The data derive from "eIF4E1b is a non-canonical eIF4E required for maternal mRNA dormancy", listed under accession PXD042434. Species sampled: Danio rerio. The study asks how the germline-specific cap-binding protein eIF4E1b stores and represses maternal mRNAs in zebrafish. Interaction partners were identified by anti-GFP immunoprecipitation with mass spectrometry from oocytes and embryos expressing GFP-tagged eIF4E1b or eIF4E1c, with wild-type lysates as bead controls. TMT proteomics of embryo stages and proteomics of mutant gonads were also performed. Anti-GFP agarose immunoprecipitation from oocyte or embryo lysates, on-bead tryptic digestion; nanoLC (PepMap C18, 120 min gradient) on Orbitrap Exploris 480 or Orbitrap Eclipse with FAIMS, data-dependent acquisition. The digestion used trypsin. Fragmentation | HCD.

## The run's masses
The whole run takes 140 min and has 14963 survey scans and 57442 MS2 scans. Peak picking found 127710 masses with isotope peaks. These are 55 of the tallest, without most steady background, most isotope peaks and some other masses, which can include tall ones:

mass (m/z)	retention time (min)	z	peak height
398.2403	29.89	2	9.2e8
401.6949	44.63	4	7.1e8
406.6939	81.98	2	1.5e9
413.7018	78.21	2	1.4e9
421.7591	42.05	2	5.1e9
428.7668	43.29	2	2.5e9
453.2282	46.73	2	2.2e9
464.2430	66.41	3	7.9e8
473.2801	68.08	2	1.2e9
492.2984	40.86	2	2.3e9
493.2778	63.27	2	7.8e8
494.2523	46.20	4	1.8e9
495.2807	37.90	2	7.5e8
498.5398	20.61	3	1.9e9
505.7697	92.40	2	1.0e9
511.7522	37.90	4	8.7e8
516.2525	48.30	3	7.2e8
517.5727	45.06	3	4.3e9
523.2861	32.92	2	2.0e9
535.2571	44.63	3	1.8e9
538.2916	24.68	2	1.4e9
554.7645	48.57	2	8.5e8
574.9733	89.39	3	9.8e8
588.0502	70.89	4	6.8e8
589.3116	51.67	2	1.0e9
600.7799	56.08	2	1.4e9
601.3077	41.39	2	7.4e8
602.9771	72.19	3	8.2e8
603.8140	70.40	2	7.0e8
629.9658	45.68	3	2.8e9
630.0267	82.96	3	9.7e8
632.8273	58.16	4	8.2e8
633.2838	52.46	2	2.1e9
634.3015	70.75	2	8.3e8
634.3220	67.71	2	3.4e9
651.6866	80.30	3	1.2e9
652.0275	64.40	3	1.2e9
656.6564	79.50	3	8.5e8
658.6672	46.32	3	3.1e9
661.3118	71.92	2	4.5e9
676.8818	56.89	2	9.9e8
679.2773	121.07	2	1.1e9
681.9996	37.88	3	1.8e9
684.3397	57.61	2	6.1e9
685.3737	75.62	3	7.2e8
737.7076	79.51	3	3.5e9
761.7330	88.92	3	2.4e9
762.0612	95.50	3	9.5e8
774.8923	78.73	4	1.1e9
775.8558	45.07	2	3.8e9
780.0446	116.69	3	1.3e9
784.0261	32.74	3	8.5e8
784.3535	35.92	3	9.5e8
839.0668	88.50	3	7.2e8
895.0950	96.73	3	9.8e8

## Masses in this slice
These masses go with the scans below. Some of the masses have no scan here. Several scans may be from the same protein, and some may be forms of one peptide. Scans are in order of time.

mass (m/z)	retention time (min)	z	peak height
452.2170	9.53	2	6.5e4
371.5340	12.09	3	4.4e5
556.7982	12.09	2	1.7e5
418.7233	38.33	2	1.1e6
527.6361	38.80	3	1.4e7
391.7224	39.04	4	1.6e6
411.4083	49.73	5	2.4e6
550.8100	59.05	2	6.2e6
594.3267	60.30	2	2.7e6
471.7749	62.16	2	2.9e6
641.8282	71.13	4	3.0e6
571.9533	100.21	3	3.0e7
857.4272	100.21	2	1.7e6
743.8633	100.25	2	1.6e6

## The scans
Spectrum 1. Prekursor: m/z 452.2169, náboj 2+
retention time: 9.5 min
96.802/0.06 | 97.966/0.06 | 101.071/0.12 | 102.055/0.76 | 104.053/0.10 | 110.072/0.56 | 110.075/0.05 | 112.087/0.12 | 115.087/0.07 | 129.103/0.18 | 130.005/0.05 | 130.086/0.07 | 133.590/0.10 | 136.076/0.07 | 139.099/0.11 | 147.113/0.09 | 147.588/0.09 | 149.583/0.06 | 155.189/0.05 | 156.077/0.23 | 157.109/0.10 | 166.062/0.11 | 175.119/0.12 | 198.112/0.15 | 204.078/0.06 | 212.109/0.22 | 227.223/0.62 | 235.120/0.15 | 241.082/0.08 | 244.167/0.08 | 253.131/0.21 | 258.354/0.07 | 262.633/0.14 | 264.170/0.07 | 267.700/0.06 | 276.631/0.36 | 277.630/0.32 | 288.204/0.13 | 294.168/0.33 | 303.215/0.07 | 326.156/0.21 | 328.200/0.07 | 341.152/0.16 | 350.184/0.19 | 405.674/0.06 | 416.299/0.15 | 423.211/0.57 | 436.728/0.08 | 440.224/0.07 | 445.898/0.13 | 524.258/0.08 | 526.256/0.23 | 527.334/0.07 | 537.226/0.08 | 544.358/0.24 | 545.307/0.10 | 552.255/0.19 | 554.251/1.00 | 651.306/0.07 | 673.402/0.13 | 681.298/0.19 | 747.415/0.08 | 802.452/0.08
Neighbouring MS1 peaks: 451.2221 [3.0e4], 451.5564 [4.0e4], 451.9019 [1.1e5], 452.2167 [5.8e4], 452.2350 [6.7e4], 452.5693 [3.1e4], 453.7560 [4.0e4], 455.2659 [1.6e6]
Peak identities:
m/z 156.077: y1
m/z 253.131: y2
m/z 350.184: y3
m/z 294.168: b2
m/z 423.211: b3
m/z 554.251: b4
m/z 277.630: b4(2+)
m/z 651.306: b5
m/z 326.156: b5(2+)
m/z 235.120: y2-H2O
m/z 537.226: b4-NH3
m/z 526.256: a4
m/z 102.055: imm. E
m/z 104.053: imm. M
m/z 110.072: imm. H
m/z 112.087: imm. R-NH3
Candidates, best first:
- RHEMPPH | high
Protein: Myosin-9 isoform X1 (myh9b, A0AC58J082)

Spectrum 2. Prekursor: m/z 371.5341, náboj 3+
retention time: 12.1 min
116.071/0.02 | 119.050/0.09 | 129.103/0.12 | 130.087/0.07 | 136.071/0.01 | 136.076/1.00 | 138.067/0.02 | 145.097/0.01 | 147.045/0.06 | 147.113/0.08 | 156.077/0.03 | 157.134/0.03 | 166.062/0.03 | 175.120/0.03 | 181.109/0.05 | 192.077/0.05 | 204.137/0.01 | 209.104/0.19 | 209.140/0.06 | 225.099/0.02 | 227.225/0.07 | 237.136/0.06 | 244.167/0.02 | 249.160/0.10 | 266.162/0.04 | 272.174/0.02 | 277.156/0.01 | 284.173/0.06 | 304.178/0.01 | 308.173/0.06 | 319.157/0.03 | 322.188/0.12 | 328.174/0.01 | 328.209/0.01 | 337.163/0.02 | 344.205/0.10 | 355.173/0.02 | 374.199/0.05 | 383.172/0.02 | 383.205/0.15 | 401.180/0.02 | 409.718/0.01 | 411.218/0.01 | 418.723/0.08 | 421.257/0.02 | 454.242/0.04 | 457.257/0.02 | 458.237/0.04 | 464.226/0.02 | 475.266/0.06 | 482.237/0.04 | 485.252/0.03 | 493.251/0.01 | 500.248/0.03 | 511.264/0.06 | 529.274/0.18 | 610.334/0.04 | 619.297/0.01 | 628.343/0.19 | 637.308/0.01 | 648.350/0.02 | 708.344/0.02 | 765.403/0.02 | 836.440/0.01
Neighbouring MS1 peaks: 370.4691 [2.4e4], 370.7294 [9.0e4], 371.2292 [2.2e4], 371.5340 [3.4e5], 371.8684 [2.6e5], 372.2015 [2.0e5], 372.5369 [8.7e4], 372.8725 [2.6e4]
Peak identities:
m/z 147.113: y1
m/z 284.173: y2
m/z 458.237: y4
m/z 529.274: y5
m/z 628.343: y6
m/z 765.403: y7
m/z 383.205: y7(2+)
m/z 836.440: y8
m/z 418.723: y8(2+)
m/z 475.266: y9(2+)
m/z 277.156: b2
m/z 485.252: b4
m/z 129.103: y1-H2O
m/z 130.087: y1-NH3
m/z 266.162: y2-H2O
m/z 511.264: y5-H2O
m/z 610.334: y6-H2O
m/z 374.199: y7-H2O(2+)
m/z 409.718: y8-H2O(2+)
m/z 249.160: a2
m/z 457.257: a4
m/z 181.109: int AH-CO
m/z 209.104: int AH
m/z 209.140: int HV-CO
m/z 225.099: int SH
m/z 237.136: int HV
m/z 308.173: int AHV
m/z 322.188: int LAH
m/z 383.172: int ASSH
m/z 421.257: int LAHV
m/z 136.076: imm. Y
Candidates, best first:
- YLAHVASSHK | very high
Protein: Myosin-9 isoform X1 (myh9b, A0AC58J082)

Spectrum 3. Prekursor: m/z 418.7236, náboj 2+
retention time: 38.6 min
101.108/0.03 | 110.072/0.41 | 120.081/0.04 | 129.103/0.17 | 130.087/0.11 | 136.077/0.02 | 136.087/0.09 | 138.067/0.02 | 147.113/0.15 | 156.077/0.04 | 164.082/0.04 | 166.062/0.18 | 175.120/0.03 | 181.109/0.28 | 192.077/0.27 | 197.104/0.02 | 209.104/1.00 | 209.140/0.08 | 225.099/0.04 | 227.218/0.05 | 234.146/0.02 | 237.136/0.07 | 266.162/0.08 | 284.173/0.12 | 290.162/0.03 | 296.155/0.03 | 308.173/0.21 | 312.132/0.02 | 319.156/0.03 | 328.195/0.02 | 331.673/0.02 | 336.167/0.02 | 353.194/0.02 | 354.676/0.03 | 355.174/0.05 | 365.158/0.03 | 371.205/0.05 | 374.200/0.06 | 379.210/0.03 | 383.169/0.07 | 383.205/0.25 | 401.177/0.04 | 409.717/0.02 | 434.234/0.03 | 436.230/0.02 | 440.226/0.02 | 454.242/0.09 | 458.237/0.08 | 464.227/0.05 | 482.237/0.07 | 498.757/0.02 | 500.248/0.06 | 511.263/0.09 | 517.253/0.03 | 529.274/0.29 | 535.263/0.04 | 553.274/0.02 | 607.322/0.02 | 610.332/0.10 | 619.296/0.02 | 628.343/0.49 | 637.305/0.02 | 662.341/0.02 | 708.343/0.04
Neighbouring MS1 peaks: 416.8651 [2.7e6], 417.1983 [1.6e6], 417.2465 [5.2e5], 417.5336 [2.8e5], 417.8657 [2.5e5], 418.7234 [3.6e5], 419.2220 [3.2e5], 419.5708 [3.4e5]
Against scan 2, this peptide measures about 276.15 Da lighter. The peaks in common include that scan's y1, y2, y4, y5, y6 and y7(2+). Shifted by that mass: scan 2's b4 to 209.104 (b2 here).
Peak identities:
m/z 147.113: y1
m/z 284.173: y2
m/z 371.205: y3
m/z 458.237: y4
m/z 529.274: y5
m/z 628.343: y6
m/z 383.205: y7(2+)
m/z 209.104: b2
m/z 308.173: b3
m/z 379.210: b4
m/z 553.274: b6
m/z 129.103: y1-H2O
m/z 130.087: y1-NH3
m/z 266.162: y2-H2O
m/z 353.194: y3-H2O
m/z 440.226: y4-H2O
m/z 511.263: y5-H2O
m/z 610.332: y6-H2O
m/z 374.200: y7-H2O(2+)
m/z 290.162: b3-H2O
m/z 535.263: b6-H2O
m/z 181.109: a2
m/z 409.717: p-H2O(2+)
m/z 197.104: int SH-CO
m/z 209.140: int HV-CO
m/z 225.099: int SH
m/z 237.136: int HV
m/z 312.132: int SSH
m/z 383.169: int ASSH
m/z 101.108: imm. K
m/z 110.072: imm. H
Candidates, best first:
- AHVASSHK | very high
Protein: Myosin-9 isoform X1 (myh9b, A0AC58J082)

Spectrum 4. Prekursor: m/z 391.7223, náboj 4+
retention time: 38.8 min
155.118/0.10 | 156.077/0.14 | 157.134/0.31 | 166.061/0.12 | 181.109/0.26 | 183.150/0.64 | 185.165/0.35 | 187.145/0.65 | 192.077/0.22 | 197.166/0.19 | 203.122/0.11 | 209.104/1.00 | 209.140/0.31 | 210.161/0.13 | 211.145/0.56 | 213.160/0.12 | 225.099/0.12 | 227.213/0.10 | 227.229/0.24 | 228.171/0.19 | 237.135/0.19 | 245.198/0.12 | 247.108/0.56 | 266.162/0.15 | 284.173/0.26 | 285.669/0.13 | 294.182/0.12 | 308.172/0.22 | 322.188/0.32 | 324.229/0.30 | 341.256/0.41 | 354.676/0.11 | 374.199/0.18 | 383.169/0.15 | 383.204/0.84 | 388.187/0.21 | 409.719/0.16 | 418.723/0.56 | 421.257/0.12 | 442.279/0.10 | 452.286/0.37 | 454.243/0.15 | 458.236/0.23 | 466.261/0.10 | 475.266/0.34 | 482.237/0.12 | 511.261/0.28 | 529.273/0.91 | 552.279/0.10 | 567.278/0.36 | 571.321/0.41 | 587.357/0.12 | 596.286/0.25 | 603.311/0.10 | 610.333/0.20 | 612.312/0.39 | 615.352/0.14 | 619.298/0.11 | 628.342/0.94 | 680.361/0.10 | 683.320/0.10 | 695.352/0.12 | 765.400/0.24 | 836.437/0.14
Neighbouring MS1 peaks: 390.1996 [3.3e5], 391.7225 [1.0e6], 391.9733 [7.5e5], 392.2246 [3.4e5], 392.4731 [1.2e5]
Relative to scan 2, this peptide measures about 451.28 Da heavier. The peaks in common include scan 2's y4, y5, y6, y7, y7(2+), y8, y8(2+) and y9(2+).
Peak identities:
m/z 284.173: y2
m/z 458.236: y4
m/z 529.273: y5
m/z 628.342: y6
m/z 765.400: y7
m/z 383.204: y7(2+)
m/z 836.437: y8
m/z 418.723: y8(2+)
m/z 475.266: y9(2+)
m/z 612.312: y11(2+)
m/z 228.171: b2
m/z 341.256: b3
m/z 452.286: b4
m/z 615.352: b5
m/z 266.162: y2-H2O
m/z 511.261: y5-H2O
m/z 610.333: y6-H2O
m/z 374.199: y7-H2O(2+)
m/z 409.719: y8-H2O(2+)
m/z 466.261: y9-H2O(2+)
m/z 603.311: y11-H2O(2+)
m/z 210.161: b2-H2O
m/z 211.145: b2-NH3
m/z 324.229: b3-NH3
m/z 587.357: a5
m/z 181.109: int AH-CO
m/z 185.165: int VI-CO
m/z 209.104: int AH
m/z 209.140: int HV-CO
m/z 213.160: int VI
m/z 225.099: int SH
m/z 237.135: int HV
m/z 308.172: int AHV
m/z 322.188: int LAH
m/z 383.169: int ASSH
m/z 388.187: int IQ[Ammonia-loss]Y
m/z 421.257: int LAHV
Candidates, best first:
- KVIQ[Ammonia-loss]YLAHVASSHK | moderate
Protein: Myosin-9 isoform X1 (myh9b, A0AC58J082), if the peptide is right

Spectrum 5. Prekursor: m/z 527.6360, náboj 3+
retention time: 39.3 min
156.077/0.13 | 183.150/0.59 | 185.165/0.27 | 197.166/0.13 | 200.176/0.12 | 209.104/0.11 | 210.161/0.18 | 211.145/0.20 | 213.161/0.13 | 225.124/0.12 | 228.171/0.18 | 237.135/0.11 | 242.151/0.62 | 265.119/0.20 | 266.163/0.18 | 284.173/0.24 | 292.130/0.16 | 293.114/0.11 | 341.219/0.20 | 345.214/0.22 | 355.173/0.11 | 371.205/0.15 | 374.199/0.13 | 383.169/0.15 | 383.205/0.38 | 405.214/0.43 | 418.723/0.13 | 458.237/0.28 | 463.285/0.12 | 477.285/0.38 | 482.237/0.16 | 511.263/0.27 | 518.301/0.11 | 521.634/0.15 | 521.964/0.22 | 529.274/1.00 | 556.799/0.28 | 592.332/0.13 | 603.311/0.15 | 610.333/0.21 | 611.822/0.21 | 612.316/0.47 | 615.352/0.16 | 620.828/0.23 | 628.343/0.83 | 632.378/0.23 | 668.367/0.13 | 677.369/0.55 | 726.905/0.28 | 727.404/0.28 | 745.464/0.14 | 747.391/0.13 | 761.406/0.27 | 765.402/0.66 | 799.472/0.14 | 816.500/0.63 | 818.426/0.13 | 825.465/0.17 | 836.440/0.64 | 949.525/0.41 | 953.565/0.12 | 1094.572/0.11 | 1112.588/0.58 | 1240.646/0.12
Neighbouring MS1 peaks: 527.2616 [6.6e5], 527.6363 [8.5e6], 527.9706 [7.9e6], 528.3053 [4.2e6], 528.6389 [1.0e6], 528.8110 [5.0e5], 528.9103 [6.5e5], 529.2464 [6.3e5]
Relative to scan 2, this peptide measures about 468.31 Da heavier. Recurring here: that scan's y2, y4, y5, y6, y7, y7(2+), y8 and y8(2+). Moved by the same mass: scan 2's b2 to 745.464 (b6 here), b4 to 953.565 (b8 here).
Peak identities:
m/z 284.173: y2
m/z 371.205: y3
m/z 458.237: y4
m/z 529.274: y5
m/z 628.343: y6
m/z 765.402: y7
m/z 383.205: y7(2+)
m/z 836.440: y8
m/z 418.723: y8(2+)
m/z 949.525: y9
m/z 1112.588: y10
m/z 556.799: y10(2+)
m/z 1240.646: y11
m/z 620.828: y11(2+)
m/z 677.369: y12(2+)
m/z 726.905: y13(2+)
m/z 228.171: b2
m/z 632.378: b5
m/z 745.464: b6
m/z 816.500: b7
m/z 953.565: b8
m/z 477.285: b8(2+)
m/z 266.163: y2-H2O
m/z 511.263: y5-H2O
m/z 610.333: y6-H2O
m/z 747.391: y7-H2O
m/z 374.199: y7-H2O(2+)
m/z 818.426: y8-H2O
m/z 1094.572: y10-H2O
m/z 611.822: y11-H2O(2+)
m/z 612.316: y11-NH3(2+)
m/z 668.367: y12-H2O(2+)
m/z 210.161: b2-H2O
m/z 211.145: b2-NH3
m/z 615.352: b5-NH3
m/z 799.472: b7-NH3
m/z 518.301: b9-NH3(2+)
m/z 200.176: a2
m/z 521.634: p-H2O(3+)
m/z 521.964: p-NH3(3+)
m/z 185.165: int VI-CO
m/z 209.104: int AH
m/z 213.161: int VI
m/z 237.135: int HV
m/z 242.151: int IQ
m/z 292.130: int QY
m/z 341.219: int VIQ
m/z 383.169: int ASSH
m/z 405.214: int IQY
m/z 727.404: y13(2+)+i
Candidates, best first:
- KVIQYLAHVASSHK | very high
Protein: Myosin-9 isoform X1 (myh9b, A0AC58J082)

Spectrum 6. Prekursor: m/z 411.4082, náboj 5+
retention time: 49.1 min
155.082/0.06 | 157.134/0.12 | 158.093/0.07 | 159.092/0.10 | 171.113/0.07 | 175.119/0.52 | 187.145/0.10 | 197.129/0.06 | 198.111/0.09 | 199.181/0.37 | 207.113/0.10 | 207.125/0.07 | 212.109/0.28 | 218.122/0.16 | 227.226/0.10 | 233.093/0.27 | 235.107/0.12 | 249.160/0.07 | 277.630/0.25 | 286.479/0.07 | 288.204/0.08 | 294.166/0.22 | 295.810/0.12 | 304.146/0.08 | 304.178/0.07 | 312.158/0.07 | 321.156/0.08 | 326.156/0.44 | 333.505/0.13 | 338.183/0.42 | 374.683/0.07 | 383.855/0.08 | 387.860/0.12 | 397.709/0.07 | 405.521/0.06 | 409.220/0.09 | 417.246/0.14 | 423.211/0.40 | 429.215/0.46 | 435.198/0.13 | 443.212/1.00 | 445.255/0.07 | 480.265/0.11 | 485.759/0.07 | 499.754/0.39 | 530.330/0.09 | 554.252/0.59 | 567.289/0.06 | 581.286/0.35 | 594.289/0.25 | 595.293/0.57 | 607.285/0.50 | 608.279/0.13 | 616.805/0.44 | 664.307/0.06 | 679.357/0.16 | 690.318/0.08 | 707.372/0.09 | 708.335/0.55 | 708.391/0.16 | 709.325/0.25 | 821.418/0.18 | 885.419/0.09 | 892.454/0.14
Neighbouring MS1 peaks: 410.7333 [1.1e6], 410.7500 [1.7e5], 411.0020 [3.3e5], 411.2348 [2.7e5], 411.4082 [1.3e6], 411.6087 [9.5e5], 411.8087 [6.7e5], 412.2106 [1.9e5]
Compared with scan 1, this peptide measures about 1149.59 Da heavier. Recurring here: scan 1's b2, b3, b4, b4(2+) and b5(2+).
Peak identities:
m/z 175.119: y1
m/z 338.183: y2
m/z 409.220: y3
m/z 607.285: y5
m/z 304.146: y5(2+)
m/z 708.335: y6
m/z 821.418: y7
m/z 892.454: y8
m/z 294.166: b2
m/z 423.211: b3
m/z 212.109: b3(2+)
m/z 554.252: b4
m/z 277.630: b4(2+)
m/z 326.156: b5(2+)
m/z 374.683: b6(2+)
m/z 885.419: b7
m/z 443.212: b7(2+)
m/z 295.810: b7(3+)
m/z 499.754: b8(2+)
m/z 333.505: b8(3+)
m/z 581.286: b9(2+)
m/z 387.860: b9(3+)
m/z 616.805: b10(2+)
m/z 158.093: y1-NH3
m/z 321.156: y2-NH3
m/z 690.318: y6-H2O
m/z 155.082: int T[Dehydrated]A
m/z 207.113: int YA-CO
m/z 235.107: int YA
m/z 445.255: int PPHI
m/z 679.357: int PPHIYA
Candidates, best first:
- RHEMPPHIYAITDT[Dehydrated]AYR | low
- RHEMPPHIYAITD[Dehydrated]TAYR | very low
The site of the modification is ambiguous.
Protein: Myosin-9 isoform X1 (myh9b, A0AC58J082)

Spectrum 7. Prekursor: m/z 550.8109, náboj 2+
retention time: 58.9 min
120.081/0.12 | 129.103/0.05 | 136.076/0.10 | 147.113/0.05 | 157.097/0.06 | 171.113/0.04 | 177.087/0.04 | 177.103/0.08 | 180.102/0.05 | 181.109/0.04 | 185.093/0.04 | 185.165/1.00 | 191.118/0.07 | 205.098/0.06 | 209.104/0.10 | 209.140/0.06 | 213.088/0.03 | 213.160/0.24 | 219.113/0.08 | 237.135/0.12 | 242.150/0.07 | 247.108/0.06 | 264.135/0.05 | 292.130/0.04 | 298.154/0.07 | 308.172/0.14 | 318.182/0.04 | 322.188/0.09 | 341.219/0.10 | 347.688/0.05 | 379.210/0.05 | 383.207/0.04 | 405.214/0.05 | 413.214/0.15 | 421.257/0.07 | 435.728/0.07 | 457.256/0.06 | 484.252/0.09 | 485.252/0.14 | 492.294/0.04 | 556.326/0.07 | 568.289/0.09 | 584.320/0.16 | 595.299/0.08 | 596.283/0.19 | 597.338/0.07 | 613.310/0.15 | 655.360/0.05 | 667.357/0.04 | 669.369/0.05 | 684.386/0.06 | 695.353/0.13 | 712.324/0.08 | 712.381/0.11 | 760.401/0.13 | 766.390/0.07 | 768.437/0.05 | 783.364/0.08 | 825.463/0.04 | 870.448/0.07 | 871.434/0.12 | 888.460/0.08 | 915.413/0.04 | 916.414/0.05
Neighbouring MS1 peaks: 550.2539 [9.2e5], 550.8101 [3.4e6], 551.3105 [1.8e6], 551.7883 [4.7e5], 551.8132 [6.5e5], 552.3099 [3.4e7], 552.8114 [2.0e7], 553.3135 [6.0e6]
Peak identities:
m/z 177.087: y2
m/z 413.214: y4
m/z 484.252: y5
m/z 597.338: y6
m/z 760.401: y7
m/z 888.460: y8
m/z 213.160: b2
m/z 341.219: b3
m/z 825.463: b7
m/z 870.448: y8-H2O
m/z 871.434: y8-NH3
m/z 435.728: y8-H2O(2+)
m/z 185.165: a2
m/z 308.172: int AHV
m/z 322.188: int LAH
m/z 379.210: int AHVA
m/z 405.214: int IQY
m/z 421.257: int LAHV
m/z 485.252: int YLAH
m/z 136.076: imm. Y
Candidates, best first:
- VIQYLAHVAS | very high
Protein: Myosin-9 isoform X1 (myh9b, A0AC58J082)

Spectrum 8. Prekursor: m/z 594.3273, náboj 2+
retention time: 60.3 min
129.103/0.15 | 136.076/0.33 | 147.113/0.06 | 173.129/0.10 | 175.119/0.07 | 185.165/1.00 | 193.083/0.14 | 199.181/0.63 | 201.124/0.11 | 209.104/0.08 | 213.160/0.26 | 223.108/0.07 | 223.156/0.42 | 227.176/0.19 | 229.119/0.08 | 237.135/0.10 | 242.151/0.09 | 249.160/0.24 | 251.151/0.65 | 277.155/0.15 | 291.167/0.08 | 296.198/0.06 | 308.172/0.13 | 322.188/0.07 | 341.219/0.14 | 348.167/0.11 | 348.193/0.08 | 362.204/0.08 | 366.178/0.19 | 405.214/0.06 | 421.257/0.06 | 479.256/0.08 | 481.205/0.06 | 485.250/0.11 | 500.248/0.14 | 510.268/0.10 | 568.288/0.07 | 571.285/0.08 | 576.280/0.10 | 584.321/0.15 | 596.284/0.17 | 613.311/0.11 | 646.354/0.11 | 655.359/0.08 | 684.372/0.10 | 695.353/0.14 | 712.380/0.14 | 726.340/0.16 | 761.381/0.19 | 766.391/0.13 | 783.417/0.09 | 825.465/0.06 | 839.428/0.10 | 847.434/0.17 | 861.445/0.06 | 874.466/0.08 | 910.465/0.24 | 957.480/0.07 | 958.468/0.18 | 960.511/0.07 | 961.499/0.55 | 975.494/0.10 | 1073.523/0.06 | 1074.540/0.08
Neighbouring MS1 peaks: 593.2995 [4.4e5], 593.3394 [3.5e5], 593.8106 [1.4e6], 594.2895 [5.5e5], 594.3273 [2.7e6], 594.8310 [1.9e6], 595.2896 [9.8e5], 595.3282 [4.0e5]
Relative to scan 7, this peptide measures about 87.03 Da heavier. The peaks in common include that scan's b2, b3 and b7. Moved by the same mass: scan 7's y4 to 500.248 (y5 here), y5 to 571.285 (y6 here), y6 to 684.372 (y7 here), y7 to 847.434 (y8 here), y8 to 975.494 (y9 here).
Peak identities:
m/z 193.083: y2
m/z 500.248: y5
m/z 571.285: y6
m/z 684.372: y7
m/z 847.434: y8
m/z 975.494: y9
m/z 213.160: b2
m/z 341.219: b3
m/z 825.465: b7
m/z 957.480: y9-H2O
m/z 958.468: y9-NH3
m/z 185.165: a2
m/z 308.172: int AHV
m/z 322.188: int LAH
m/z 348.193: int YLA
m/z 405.214: int IQY
m/z 421.257: int LAHV
m/z 485.250: int YLAH
m/z 136.076: imm. Y
Candidates, best first:
- VIQYLAHVASS | very high
Protein: Myosin-9 isoform X1 (myh9b, A0AC58J082)

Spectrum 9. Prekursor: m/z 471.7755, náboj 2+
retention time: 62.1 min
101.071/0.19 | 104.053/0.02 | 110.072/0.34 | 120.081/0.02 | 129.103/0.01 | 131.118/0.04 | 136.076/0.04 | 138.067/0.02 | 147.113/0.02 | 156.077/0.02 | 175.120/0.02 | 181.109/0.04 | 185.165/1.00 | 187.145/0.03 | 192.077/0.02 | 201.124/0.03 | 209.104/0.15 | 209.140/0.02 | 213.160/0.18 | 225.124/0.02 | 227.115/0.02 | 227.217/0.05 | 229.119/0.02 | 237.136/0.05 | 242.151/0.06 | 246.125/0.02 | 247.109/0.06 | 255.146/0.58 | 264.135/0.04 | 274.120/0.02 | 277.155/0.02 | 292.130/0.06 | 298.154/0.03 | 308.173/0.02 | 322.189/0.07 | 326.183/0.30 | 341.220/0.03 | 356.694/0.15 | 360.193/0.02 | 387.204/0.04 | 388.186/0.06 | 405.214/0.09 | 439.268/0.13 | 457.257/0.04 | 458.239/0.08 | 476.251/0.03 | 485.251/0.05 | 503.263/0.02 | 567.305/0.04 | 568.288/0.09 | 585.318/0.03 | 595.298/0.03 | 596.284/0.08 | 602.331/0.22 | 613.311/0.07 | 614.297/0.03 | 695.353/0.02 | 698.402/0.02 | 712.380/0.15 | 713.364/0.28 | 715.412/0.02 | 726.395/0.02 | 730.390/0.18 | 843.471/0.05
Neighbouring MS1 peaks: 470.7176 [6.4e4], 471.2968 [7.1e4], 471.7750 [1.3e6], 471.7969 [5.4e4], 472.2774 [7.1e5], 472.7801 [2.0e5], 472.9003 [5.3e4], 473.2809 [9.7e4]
Compared with scan 7, this peptide measures about 158.07 Da lighter. Recurring here: scan 7's b2 and b3. Moved by the same mass: that scan's y4 to 255.146 (y2 here), y5 to 326.183 (y3 here), y6 to 439.268 (y4 here), y7 to 602.331 (y5 here), y8 to 730.390 (y6 here).
Peak identities:
m/z 255.146: y2
m/z 326.183: y3
m/z 439.268: y4
m/z 602.331: y5
m/z 730.390: y6
m/z 843.471: y7
m/z 213.160: b2
m/z 341.220: b3
m/z 237.136: y2-H2O
m/z 308.173: y3-H2O
m/z 713.364: y6-NH3
m/z 185.165: a2
m/z 181.109: int AH-CO
m/z 209.104: int AH
m/z 242.151: int IQ
m/z 264.135: int QY-CO
m/z 277.155: int YL
m/z 292.130: int QY
m/z 322.189: int LAH
m/z 405.214: int IQY
m/z 476.251: int QYLA
m/z 485.251: int YLAH
m/z 101.071: imm. Q
m/z 110.072: imm. H
m/z 136.076: imm. Y
Candidates, best first:
- VIQYLAHV | very high
Protein: Myosin-9 isoform X1 (myh9b, A0AC58J082)

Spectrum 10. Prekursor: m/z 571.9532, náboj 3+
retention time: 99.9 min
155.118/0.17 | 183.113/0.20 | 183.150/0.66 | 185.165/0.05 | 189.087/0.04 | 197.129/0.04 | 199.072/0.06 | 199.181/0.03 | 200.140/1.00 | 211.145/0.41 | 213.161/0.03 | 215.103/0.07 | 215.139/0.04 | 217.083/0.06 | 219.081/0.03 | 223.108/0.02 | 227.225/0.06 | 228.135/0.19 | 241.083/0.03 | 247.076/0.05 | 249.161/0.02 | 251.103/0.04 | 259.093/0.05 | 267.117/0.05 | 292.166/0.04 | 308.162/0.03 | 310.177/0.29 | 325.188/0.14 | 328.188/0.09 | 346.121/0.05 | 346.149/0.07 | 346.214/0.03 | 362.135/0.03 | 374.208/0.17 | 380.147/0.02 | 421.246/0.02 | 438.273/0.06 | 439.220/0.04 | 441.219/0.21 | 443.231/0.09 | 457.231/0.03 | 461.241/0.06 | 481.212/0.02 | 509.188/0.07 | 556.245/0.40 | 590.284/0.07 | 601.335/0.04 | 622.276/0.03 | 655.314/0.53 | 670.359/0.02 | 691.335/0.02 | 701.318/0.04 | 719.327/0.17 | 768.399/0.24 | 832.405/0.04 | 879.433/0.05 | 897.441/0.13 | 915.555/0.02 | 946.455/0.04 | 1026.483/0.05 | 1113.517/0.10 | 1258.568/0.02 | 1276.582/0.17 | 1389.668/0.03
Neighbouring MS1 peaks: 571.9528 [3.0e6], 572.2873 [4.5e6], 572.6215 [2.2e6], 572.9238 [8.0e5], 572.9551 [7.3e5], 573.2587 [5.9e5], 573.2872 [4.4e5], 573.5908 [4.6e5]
Peak identities:
m/z 310.177: y2
m/z 441.219: y3
m/z 556.245: y4
m/z 655.314: y5
m/z 768.399: y6
m/z 897.441: y7
m/z 1026.483: y8
m/z 1113.517: y9
m/z 1276.582: y10
m/z 1389.668: y11
m/z 228.135: b2
m/z 325.188: b3
m/z 438.273: b4
m/z 601.335: b5
m/z 946.455: b8
m/z 292.166: y2-H2O
m/z 879.433: y7-H2O
m/z 1258.568: y10-H2O
m/z 308.162: b3-NH3
m/z 421.246: b4-NH3
m/z 670.359: b6-H2O
m/z 200.140: a2
m/z 183.150: int LP-CO
m/z 185.165: int IV-CO
m/z 189.087: int SE-CO
m/z 199.072: int SE-H2O
m/z 211.145: int LP
m/z 213.161: int IV
m/z 215.103: int VD
m/z 217.083: int SE
m/z 219.081: int DM-CO
m/z 223.108: int YS-CO
m/z 241.083: int EE-H2O
m/z 247.076: int DM
m/z 251.103: int YS
m/z 259.093: int EE
m/z 328.188: int IVD
m/z 362.135: int YSE-H2O
m/z 374.208: int PIY
m/z 380.147: int YSE
m/z 457.231: int EIVD
m/z 461.241: int PIYS
m/z 509.188: int YSEE
m/z 590.284: int PIYSE
m/z 719.327: int PIYSEE
Candidates, best first:
- NLPIYSEEIVDMYK | very high
Protein: Myosin-9 isoform X1 (myh9b, A0AC58J082)

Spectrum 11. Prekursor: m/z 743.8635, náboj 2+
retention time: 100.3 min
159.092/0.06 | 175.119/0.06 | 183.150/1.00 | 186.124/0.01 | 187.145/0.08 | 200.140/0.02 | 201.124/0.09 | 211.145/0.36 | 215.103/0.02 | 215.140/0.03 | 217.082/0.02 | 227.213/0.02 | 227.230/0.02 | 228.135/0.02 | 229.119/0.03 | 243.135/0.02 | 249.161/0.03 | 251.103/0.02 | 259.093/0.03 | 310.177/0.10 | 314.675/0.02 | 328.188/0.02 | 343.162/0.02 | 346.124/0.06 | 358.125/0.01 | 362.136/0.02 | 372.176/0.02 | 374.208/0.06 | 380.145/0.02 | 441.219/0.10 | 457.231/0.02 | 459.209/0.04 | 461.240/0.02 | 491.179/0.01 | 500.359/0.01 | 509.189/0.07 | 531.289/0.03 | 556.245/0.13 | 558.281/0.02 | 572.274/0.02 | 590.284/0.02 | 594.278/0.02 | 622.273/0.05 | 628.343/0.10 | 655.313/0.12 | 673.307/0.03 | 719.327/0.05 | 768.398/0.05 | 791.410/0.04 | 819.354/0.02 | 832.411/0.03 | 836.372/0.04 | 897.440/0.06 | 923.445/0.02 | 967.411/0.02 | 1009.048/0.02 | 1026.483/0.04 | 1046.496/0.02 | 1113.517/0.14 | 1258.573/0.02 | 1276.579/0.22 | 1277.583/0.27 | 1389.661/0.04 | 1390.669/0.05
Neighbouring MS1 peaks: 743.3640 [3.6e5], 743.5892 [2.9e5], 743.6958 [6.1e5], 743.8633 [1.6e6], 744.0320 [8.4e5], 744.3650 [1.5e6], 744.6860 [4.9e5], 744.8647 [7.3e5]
Relative to scan 10, the neutral mass is about 227.13 Da lighter. Shared peaks include that scan's y4, y5, y6, y7, y8, y9, y10 and y11. Moved by the same mass: that scan's b4 to 211.145 (b2 here), b5 to 374.208 (b3 here), b8 to 719.327 (b6 here).
Peak identities:
m/z 310.177: y2
m/z 441.219: y3
m/z 556.245: y4
m/z 655.313: y5
m/z 768.398: y6
m/z 897.440: y7
m/z 1026.483: y8
m/z 1113.517: y9
m/z 1276.579: y10
m/z 1389.661: y11
m/z 211.145: b2
m/z 374.208: b3
m/z 461.240: b4
m/z 590.284: b5
m/z 719.327: b6
m/z 832.411: b7
m/z 1258.573: y10-H2O
m/z 572.274: b5-H2O
m/z 183.150: a2
m/z 215.103: int VD
m/z 215.140: int EI-CO
m/z 217.082: int SE
m/z 243.135: int EI
m/z 251.103: int YS
m/z 259.093: int EE
m/z 328.188: int IVD
m/z 346.124: int SEE
m/z 362.136: int YSE-H2O
m/z 372.176: int EEI
m/z 380.145: int YSE
m/z 457.231: int EIVD
m/z 459.209: int SEEI
m/z 509.189: int YSEE
m/z 1277.583: y10+i
m/z 1390.669: y11+i
Candidates, best first:
- PIYSEEIVDMYK | very high
Protein: Myosin-9 isoform X1 (myh9b, A0AC58J082)

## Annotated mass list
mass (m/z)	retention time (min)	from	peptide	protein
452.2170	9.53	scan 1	RHEMPPH	myh9b
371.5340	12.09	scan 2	YLAHVASSHK	myh9b
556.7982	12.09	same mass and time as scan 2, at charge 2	YLAHVASSHK	myh9b
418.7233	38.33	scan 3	AHVASSHK	myh9b
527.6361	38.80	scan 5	KVIQYLAHVASSHK	myh9b
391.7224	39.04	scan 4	KVIQ[Ammonia-loss]YLAHVASSHK (uncertain)	myh9b, if the peptide is right
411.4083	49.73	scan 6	RHEMPPHIYAITDT[Dehydrated]AYR (site uncertain)	myh9b
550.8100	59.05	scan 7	VIQYLAHVAS	myh9b
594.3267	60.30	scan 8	VIQYLAHVASS	myh9b
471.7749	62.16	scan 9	VIQYLAHV	myh9b
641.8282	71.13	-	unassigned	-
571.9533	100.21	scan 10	NLPIYSEEIVDMYK	myh9b
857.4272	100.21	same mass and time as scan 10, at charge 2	NLPIYSEEIVDMYK	myh9b
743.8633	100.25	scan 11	PIYSEEIVDMYK	myh9b

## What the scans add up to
- Scans 1, 2, 3, 5, 6, 7, 8, 9, 10 and 11: 10 peptides of Myosin-9 isoform X1 (myh9b, A0AC58J082). These scans cover residues 124-137, 141-157 and 184-197 of its 1960 residues. Scan 4 may belong here too.